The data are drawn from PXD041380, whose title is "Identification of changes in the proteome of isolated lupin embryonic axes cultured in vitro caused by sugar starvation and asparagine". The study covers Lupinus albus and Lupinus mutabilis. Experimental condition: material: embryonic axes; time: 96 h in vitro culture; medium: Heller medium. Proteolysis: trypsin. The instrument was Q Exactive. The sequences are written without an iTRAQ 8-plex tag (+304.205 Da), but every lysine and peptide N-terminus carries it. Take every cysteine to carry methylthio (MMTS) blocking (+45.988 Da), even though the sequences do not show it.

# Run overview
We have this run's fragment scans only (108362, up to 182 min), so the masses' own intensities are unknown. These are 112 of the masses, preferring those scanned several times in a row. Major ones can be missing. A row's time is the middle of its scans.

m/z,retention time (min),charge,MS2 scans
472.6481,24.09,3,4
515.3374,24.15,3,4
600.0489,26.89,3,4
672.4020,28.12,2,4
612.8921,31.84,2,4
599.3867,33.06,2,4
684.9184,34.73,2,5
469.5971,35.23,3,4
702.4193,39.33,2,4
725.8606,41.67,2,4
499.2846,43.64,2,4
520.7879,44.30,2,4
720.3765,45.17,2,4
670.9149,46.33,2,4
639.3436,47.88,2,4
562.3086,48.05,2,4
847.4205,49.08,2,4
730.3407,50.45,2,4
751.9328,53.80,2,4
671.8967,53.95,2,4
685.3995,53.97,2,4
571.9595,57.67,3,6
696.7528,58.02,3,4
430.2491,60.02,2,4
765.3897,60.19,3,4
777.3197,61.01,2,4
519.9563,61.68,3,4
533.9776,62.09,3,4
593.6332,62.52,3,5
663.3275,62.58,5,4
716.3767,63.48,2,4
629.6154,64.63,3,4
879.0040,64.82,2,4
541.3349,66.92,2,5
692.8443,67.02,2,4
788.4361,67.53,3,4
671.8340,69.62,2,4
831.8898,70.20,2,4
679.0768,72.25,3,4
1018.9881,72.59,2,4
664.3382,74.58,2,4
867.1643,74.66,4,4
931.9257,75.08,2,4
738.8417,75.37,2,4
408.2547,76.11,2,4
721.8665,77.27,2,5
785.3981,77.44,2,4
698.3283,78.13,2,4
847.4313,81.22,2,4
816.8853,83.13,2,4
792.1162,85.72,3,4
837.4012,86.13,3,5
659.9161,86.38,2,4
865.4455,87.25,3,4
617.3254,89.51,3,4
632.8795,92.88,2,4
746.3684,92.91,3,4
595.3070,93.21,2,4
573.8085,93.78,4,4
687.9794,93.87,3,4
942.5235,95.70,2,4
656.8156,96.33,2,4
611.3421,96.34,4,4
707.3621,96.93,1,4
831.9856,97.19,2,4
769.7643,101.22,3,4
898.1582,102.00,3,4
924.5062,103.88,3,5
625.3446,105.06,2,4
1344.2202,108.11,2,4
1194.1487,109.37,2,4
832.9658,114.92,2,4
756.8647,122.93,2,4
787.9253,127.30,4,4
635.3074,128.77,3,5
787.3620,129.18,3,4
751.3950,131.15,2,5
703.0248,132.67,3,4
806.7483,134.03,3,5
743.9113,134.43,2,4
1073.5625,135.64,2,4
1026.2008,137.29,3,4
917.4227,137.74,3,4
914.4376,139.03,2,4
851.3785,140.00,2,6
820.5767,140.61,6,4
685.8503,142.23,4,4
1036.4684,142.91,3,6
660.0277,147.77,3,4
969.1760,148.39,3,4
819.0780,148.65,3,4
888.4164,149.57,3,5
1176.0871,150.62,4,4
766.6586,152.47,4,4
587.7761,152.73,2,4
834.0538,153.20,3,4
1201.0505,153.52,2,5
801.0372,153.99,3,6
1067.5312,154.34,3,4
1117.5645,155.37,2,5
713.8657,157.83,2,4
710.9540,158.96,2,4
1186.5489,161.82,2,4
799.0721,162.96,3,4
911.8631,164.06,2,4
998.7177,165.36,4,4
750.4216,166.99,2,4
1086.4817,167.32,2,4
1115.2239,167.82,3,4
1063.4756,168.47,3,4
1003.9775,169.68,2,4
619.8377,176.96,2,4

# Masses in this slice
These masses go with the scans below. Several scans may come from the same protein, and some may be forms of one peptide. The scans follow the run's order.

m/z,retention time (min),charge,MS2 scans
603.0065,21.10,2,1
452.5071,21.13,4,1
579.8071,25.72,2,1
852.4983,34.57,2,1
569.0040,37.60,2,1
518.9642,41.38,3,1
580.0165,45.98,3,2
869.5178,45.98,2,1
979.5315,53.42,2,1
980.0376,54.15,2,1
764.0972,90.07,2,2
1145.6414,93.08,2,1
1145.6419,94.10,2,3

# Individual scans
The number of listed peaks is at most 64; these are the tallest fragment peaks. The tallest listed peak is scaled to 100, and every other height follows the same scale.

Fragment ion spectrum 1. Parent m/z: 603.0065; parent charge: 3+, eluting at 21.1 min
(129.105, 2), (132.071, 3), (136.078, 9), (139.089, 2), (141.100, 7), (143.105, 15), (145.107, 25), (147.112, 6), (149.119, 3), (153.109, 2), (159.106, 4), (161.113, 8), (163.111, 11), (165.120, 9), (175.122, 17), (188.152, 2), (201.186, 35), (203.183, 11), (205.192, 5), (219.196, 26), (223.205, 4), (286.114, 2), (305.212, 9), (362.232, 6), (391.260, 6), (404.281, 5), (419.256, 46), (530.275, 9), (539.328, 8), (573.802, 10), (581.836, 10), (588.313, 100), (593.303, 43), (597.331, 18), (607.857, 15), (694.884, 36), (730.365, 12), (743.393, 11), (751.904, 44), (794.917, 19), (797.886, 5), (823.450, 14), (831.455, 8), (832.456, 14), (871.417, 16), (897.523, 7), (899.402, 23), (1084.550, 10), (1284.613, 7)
First choice: NPEKHPASYR 98%
From: tripeptidyl-peptidase II (Lalb_Chr19g0130771, A0A6A5NSD1, Lupinus albus)
Interpreted peaks: imm(Y) 136.078, y1 175.122, intact tag 305.212, a1 391.260, b1 419.256, b4^2 539.328, y7^2 581.836, y5 593.303, precursor-NH3^3 597.331, b5^2 607.857, y9^2 694.884, y6 730.365

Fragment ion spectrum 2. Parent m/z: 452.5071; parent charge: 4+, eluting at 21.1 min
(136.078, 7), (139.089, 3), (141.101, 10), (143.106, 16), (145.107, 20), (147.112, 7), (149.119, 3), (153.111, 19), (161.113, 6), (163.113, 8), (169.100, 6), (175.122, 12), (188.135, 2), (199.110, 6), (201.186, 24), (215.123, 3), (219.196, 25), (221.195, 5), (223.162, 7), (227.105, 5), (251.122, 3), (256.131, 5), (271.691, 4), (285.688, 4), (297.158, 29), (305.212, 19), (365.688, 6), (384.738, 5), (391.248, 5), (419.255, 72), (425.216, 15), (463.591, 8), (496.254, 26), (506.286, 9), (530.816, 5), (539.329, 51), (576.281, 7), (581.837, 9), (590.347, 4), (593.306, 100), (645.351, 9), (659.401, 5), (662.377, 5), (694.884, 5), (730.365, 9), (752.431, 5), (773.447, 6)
Same neutral mass as scan 1, in a different charge state and at about the same time. Shared peaks include scan 1's b1, b4^2, y1, y5, y6, y7^2 and y9^2.
First choice: NPEKHPASYR 99%
From: tripeptidyl-peptidase II (Lalb_Chr19g0130771, A0A6A5NSD1, Lupinus albus)
Interpreted peaks: imm(Y) 136.078, PA-CO internal 141.101, PA internal 169.100, y1 175.122, PE-CO internal 199.110, PE internal 227.105, PAS internal 256.131, y5^2 297.158, intact tag 305.212, y6^2 365.688, b1 419.255, y3 425.216, y9^3 463.591, y4 496.254, b4-NH3^2 530.816, b4^2 539.329, y5-NH3 576.281, y7^2 581.837, y5 593.306, b3 645.351, PEK internal 659.401, y9^2 694.884, y6 730.365

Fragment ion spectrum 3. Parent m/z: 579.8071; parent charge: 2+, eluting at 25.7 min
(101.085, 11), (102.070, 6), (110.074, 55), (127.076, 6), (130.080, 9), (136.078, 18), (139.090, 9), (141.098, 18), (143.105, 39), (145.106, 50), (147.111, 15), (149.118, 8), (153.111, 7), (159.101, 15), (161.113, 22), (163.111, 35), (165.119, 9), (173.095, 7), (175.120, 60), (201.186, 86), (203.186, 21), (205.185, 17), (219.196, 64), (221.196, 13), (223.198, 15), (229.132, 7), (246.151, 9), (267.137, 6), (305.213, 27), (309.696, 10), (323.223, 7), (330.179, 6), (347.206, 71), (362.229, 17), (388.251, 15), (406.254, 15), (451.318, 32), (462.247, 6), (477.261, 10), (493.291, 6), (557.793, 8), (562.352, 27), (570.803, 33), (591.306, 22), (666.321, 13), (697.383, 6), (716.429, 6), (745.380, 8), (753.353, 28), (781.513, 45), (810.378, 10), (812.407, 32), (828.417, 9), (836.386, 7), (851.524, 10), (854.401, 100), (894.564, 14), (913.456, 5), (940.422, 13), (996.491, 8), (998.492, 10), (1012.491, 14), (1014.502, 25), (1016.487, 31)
First choice: TSGFDTAR 99%
From: tripeptidyl-peptidase II (Lalb_Chr19g0130771, A0A6A5NSD1, Lupinus albus)
Interpreted peaks: y1 175.120, y2-NH3 229.132, intact tag 305.213, y3-NH3 330.179, y3 347.206, b1 406.254, b2 493.291, precursor-H2O^2 570.803, y6 666.321, b4 697.383, y7 753.353, b5 812.407, b6 913.456

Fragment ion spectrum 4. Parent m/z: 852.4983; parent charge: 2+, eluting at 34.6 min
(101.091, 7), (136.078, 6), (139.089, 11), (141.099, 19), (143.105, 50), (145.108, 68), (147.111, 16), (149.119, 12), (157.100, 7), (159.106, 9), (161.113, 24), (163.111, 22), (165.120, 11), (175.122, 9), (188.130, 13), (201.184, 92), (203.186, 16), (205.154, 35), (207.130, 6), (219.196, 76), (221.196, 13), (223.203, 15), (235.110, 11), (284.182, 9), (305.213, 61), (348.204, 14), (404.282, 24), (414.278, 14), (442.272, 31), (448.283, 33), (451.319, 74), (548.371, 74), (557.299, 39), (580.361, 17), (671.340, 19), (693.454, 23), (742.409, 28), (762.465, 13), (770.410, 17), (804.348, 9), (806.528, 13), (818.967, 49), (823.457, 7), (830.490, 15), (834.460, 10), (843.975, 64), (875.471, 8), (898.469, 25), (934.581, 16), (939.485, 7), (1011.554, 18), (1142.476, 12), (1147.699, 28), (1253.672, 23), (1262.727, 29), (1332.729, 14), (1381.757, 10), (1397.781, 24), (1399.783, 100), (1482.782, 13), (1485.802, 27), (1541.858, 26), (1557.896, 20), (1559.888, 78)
First choice: HDNVQILEK 99%
From: tripeptidyl-peptidase II (Lalb_Chr19g0130771, A0A6A5NSD1, Lupinus albus)
Interpreted peaks: intact tag 305.213, a1 414.278, b1 442.272, y1 451.319, b2 557.299, y2 580.361, b3 671.340, b4 770.410, y4 806.528, b5 898.469, y5 934.581, b6 1011.554, y7 1147.699, b8 1253.672, y8 1262.727

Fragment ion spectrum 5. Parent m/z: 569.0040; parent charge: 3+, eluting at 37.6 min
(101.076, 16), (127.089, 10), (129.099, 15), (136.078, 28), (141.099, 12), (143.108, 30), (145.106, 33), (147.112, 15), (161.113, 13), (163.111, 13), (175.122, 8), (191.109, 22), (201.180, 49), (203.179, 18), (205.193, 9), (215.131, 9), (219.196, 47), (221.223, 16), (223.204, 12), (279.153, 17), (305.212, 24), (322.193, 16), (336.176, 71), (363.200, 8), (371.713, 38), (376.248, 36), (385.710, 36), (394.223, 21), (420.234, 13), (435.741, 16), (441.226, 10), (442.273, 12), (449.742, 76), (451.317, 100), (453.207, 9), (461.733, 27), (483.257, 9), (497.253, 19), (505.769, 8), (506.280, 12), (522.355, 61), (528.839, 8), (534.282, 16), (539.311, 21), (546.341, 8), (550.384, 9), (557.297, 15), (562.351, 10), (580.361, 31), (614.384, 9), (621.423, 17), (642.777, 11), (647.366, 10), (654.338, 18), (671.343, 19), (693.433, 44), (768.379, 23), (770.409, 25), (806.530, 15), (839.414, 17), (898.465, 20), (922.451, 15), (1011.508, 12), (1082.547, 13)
First choice: HDNVQILEK selected as M+1 99%
From: tripeptidyl-peptidase II (Lalb_Chr19g0130771, A0A6A5NSD1, Lupinus albus)
Interpreted peaks: b2^2 279.153, intact tag 305.212, b3^2 336.176, b4^2 385.710, b5-NH3^2 441.226, b1 442.273, b5^2 449.742, y1 451.317, b6^2 506.280, b2 557.297, y2-H2O 562.351, y2 580.361, b3 671.343, b4 770.409, y4 806.530, b5 898.465

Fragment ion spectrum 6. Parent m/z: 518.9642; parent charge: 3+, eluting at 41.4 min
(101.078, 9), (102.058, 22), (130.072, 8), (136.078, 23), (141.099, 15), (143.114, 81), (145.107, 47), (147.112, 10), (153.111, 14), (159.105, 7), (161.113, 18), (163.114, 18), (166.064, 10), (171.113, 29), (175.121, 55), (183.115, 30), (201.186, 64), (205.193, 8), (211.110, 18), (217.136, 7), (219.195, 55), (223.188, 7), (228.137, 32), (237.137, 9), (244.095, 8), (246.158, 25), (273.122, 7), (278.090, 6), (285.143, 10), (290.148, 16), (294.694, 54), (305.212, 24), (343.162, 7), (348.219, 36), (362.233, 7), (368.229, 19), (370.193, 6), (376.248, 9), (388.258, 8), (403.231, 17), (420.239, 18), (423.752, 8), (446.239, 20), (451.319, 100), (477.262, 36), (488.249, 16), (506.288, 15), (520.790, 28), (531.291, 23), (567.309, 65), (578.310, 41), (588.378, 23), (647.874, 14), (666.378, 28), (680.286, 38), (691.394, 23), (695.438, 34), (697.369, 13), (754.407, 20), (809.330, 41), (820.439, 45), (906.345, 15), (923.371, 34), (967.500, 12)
First choice: GDTLEFHK 99%
From: non-specific serine/threonine protein kinase (Lalb_Chr13g0293991, A0A6A4PI93, Lupinus albus)
Interpreted peaks: y2^2 294.694, intact tag 305.212, b1 362.233, y3^2 368.229, y1 451.319, b2 477.262, b3 578.310, y2 588.378, b4 691.394, b5 820.439, b6 967.500

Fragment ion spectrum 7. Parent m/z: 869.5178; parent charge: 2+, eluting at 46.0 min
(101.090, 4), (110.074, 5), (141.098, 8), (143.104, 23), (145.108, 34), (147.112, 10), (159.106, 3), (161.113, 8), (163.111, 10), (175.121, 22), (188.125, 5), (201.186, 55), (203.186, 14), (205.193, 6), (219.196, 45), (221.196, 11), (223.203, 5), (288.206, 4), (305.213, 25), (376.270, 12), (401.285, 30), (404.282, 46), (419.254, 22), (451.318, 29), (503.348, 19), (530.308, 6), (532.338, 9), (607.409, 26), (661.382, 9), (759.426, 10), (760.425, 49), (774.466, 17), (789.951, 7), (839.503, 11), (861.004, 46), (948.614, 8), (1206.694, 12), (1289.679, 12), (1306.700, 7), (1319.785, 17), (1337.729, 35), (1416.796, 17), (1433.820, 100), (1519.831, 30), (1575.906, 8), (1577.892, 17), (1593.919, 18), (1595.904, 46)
First choice: NLEEKDIIR 99%
From: tripeptidyl-peptidase II (Lalb_Chr19g0130771, A0A6A5NSD1, Lupinus albus)
Interpreted peaks: y1 175.121, y2 288.206, intact tag 305.213, y3 401.285, b1 419.254, b2 532.338, b3 661.382, precursor-NH3^2 861.004, y5 948.614, y7 1206.694, y8 1319.785, b6 1337.729, b7-NH3 1433.820

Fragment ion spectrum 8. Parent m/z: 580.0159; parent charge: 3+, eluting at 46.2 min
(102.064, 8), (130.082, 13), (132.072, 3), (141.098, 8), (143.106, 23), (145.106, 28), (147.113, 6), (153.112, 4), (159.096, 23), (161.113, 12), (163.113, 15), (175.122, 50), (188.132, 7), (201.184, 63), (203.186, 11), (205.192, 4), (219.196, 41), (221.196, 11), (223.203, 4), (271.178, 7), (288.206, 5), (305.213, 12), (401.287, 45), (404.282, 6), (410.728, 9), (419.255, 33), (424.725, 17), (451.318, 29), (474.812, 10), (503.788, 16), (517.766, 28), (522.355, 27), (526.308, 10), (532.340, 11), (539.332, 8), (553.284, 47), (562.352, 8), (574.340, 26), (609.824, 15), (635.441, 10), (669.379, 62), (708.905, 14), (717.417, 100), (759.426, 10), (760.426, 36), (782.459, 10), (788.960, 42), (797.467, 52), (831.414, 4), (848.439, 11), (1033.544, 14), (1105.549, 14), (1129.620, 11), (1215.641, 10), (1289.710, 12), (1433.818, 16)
Same neutral mass as scan 7, in a different charge state and at about the same time. Shared peaks include scan 7's b1, b2, y1, y2 and y3.
First choice: NLEEKDIIR 99%
From: tripeptidyl-peptidase II (Lalb_Chr19g0130771, A0A6A5NSD1, Lupinus albus)
Interpreted peaks: y1 175.122, y2-NH3 271.178, y2 288.206, intact tag 305.213, y3 401.287, b1 419.255, y5^2 474.812, b2 532.340, y6^2 539.332, precursor-NH3^3 574.340, b6^2 669.379, b7-NH3^2 717.417, b8^2 782.459, b7-NH3 1433.818

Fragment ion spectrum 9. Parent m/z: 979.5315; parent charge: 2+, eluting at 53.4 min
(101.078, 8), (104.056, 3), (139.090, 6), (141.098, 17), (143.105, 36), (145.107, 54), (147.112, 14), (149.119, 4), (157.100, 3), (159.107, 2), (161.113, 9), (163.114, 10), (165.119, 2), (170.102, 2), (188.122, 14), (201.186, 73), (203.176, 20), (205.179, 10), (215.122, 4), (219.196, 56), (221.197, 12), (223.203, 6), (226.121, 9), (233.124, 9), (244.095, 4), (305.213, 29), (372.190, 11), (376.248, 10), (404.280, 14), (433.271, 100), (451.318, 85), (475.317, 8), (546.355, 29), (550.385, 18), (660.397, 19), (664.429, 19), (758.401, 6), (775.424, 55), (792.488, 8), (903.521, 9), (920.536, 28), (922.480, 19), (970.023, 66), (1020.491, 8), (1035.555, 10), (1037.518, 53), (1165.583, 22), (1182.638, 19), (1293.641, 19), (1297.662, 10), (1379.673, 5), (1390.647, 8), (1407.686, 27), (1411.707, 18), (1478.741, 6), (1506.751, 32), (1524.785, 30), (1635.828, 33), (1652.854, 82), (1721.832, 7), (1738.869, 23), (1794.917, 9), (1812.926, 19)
First choice: QLDDFDQQNVK 90%
From: tripeptidyl-peptidase II (Lalb_Chr19g0130771, A0A6A5NSD1, Lupinus albus)
Interpreted peaks: intact tag 305.213, b1 433.271, y1 451.318, b2 546.355, y2 550.385, y3 664.429, b4-H2O 758.401, y4 792.488, y5-NH3 903.521, y5 920.536, b6-H2O 1020.491, y7 1182.638, y8 1297.662, b9-H2O 1390.647

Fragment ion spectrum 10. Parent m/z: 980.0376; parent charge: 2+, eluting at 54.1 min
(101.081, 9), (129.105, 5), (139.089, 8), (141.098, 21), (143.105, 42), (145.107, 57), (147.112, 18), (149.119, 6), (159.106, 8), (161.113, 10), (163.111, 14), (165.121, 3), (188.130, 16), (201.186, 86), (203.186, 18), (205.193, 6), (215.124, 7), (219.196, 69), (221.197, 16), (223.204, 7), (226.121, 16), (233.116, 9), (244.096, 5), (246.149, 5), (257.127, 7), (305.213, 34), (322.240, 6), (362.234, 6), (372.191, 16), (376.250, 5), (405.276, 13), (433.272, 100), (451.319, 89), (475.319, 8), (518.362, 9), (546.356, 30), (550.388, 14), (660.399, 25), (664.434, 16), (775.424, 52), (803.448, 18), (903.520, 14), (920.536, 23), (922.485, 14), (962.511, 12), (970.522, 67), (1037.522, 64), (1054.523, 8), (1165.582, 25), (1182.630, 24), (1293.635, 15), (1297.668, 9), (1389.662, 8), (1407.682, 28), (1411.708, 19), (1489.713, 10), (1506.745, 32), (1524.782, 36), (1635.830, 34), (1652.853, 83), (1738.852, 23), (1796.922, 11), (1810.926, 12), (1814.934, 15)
First choice: QLDDFDQQNVK selected as M+1 90%
From: tripeptidyl-peptidase II (Lalb_Chr19g0130771, A0A6A5NSD1, Lupinus albus)
Interpreted peaks: intact tag 305.213, a1 405.276, b1 433.272, y1 451.319, a2 518.362, b2 546.356, y2 550.388, y3 664.434, y5-NH3 903.520, precursor-H2O^2 970.522, y8 1297.668, b10-H2O 1489.713

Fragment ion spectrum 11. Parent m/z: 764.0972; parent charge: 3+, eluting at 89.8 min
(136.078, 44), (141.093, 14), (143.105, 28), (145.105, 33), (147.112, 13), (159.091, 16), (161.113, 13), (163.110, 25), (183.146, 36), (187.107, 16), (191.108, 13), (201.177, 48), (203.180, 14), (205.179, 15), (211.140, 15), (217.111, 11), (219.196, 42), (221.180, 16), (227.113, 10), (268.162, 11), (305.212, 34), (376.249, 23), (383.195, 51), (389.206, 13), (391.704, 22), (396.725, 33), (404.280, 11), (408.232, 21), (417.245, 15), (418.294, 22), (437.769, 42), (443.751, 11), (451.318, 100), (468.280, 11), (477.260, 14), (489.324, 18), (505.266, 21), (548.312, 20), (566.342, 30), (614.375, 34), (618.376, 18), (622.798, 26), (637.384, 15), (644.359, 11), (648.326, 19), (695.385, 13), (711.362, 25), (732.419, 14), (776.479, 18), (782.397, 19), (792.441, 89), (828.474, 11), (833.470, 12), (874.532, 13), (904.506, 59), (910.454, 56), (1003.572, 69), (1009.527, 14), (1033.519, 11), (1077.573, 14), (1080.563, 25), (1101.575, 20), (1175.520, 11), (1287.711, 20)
First choice: ALENTAVPIGDLPEDK 99%
From: tripeptidyl-peptidase II (Lalb_Chr19g0130771, A0A6A5NSD1, Lupinus albus)
Interpreted peaks: intact tag 305.212, b1 376.249, PIGD internal 383.195, y4^2 396.725, y1 451.318, y2 566.342, b3 618.376, y9^2 644.359, y3 695.385, b4 732.419, y4 792.441, b5 833.470, b6 904.506, b7 1003.572, y7 1077.573, y9 1287.711

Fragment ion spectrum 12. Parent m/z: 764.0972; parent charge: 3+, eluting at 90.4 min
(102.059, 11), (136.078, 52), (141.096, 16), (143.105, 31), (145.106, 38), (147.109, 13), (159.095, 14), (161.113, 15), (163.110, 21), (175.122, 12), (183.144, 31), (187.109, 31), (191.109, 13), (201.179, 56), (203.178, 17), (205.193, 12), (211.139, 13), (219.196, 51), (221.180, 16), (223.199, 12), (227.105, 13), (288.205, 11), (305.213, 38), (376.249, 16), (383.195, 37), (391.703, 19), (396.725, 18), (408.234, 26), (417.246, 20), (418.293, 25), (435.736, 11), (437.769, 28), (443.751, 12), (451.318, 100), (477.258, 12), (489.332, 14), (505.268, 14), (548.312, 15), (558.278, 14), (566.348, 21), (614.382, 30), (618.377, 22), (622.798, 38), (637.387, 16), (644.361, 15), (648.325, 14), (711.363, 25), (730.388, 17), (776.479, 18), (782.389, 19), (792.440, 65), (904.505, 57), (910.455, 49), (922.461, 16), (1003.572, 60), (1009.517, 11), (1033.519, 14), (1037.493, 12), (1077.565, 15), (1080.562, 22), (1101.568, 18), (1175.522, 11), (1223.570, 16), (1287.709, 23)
Same precursor as scan 11. The peaks in common include that scan's b7, y1, y2, y4, y4^2, y7, y9 and y9^2.
First choice: ALENTAVPIGDLPEDK 99%
From: tripeptidyl-peptidase II (Lalb_Chr19g0130771, A0A6A5NSD1, Lupinus albus)
Interpreted peaks: intact tag 305.213, b1 376.249, PIGD internal 383.195, y4^2 396.725, y1 451.318, b2 489.332, y2 566.348, b3 618.377, y9^2 644.361, y4 792.440, b6 904.505, b7 1003.572, y7 1077.565, y9 1287.709

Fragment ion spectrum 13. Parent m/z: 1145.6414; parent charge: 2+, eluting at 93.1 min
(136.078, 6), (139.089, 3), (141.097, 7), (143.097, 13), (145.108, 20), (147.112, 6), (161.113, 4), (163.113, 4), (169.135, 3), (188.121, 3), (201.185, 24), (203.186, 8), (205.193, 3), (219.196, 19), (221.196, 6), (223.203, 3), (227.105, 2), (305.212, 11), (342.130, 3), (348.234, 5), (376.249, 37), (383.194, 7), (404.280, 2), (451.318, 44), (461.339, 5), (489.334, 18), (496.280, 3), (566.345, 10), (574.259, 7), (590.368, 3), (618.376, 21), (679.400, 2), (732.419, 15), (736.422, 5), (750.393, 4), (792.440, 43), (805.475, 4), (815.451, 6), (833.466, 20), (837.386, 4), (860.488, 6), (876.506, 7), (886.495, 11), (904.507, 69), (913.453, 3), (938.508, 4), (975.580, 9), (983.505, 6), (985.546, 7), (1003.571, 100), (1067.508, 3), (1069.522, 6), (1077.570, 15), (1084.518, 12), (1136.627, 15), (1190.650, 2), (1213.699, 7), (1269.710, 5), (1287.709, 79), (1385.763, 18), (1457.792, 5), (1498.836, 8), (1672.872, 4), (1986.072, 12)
Same neutral mass as scan 11, in a different charge state, but 3 min later. The peaks in common include scan 11's b5, b6, b7, y1, y2, y4, y7 and y9.
First choice: ALENTAVPIGDLPEDK 99%
From: tripeptidyl-peptidase II (Lalb_Chr19g0130771, A0A6A5NSD1, Lupinus albus)
Interpreted peaks: intact tag 305.212, PED internal 342.130, b1 376.249, PIGD internal 383.194, y1 451.318, a2 461.339, b2 489.334, y2 566.345, b3 618.376, b4 732.419, y4 792.440, a5 805.475, b5-H2O 815.451, b5 833.466, a6 876.506, b6-H2O 886.495, b6 904.507, a7 975.580, b7 1003.571, y7 1077.570, precursor-H2O^2 1136.627, y8 1190.650, b9 1213.699, y9 1287.709, b11 1385.763, b12 1498.836

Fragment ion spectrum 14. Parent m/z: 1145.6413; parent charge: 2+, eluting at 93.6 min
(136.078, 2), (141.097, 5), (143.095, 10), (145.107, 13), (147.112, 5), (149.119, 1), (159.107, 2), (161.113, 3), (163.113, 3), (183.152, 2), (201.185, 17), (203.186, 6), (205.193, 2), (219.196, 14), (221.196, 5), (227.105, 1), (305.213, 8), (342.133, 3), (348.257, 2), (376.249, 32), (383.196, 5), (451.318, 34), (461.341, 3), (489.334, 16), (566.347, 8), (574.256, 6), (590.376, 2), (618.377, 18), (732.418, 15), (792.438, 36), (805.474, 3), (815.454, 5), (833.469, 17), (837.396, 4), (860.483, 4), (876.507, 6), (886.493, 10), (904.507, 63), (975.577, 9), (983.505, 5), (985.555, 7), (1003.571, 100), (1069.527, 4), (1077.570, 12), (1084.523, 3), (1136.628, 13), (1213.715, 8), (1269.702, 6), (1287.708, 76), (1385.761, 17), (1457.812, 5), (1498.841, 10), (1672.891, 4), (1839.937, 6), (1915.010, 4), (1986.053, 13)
The same precursor as scan 13. Shared peaks include scan 13's b9, b11, b12, y1, y2, y4, y7 and y9.
First choice: ALENTAVPIGDLPEDK 99%
From: tripeptidyl-peptidase II (Lalb_Chr19g0130771, A0A6A5NSD1, Lupinus albus)
Interpreted peaks: intact tag 305.213, a1 348.257, b1 376.249, y1 451.318, a2 461.341, b2 489.334, y2 566.347, a3 590.376, b3 618.377, b4 732.418, y4 792.438, a5 805.474, b5-H2O 815.454, b5 833.469, a6 876.507, b6-H2O 886.493, b6 904.507, a7 975.577, b7-H2O 985.555, b7 1003.571, y7 1077.570, precursor-H2O^2 1136.628, b9 1213.715, y9-H2O 1269.702, y9 1287.708, b11 1385.761, y11 1457.812, b12 1498.841, y13 1672.891, y15 1915.010

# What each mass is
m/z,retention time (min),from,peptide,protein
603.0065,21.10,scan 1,NPEKHPASYR,tripeptidyl-peptidase II (A0A6A5NSD1)
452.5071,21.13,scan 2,NPEKHPASYR,tripeptidyl-peptidase II (A0A6A5NSD1)
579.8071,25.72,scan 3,TSGFDTAR,tripeptidyl-peptidase II (A0A6A5NSD1)
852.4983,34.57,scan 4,HDNVQILEK,tripeptidyl-peptidase II (A0A6A5NSD1)
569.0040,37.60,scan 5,HDNVQILEK selected as M+1,tripeptidyl-peptidase II (A0A6A5NSD1)
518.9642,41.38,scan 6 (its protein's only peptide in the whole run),GDTLEFHK,non-specific serine/threonine protein kinase (A0A6A4PI93) (rests on one peptide)
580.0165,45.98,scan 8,NLEEKDIIR,tripeptidyl-peptidase II (A0A6A5NSD1)
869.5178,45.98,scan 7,NLEEKDIIR,tripeptidyl-peptidase II (A0A6A5NSD1)
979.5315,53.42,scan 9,QLDDFDQQNVK,tripeptidyl-peptidase II (A0A6A5NSD1)
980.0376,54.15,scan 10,QLDDFDQQNVK selected as M+1,tripeptidyl-peptidase II (A0A6A5NSD1)
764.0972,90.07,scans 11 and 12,ALENTAVPIGDLPEDK,tripeptidyl-peptidase II (A0A6A5NSD1)
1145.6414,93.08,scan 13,ALENTAVPIGDLPEDK,tripeptidyl-peptidase II (A0A6A5NSD1)
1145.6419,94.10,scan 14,ALENTAVPIGDLPEDK,tripeptidyl-peptidase II (A0A6A5NSD1)

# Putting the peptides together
- Scans 1, 2, 3, 4, 5, 7, 8, 9, 10, 11, 12, 13 and 14: 6 peptides of tripeptidyl-peptidase II (Lalb_Chr19g0130771, A0A6A5NSD1, Lupinus albus). These scans cover residues 187-197, 524-539, 731-738, 947-955, 966-974 and 1043-1052 of its 1347 residues.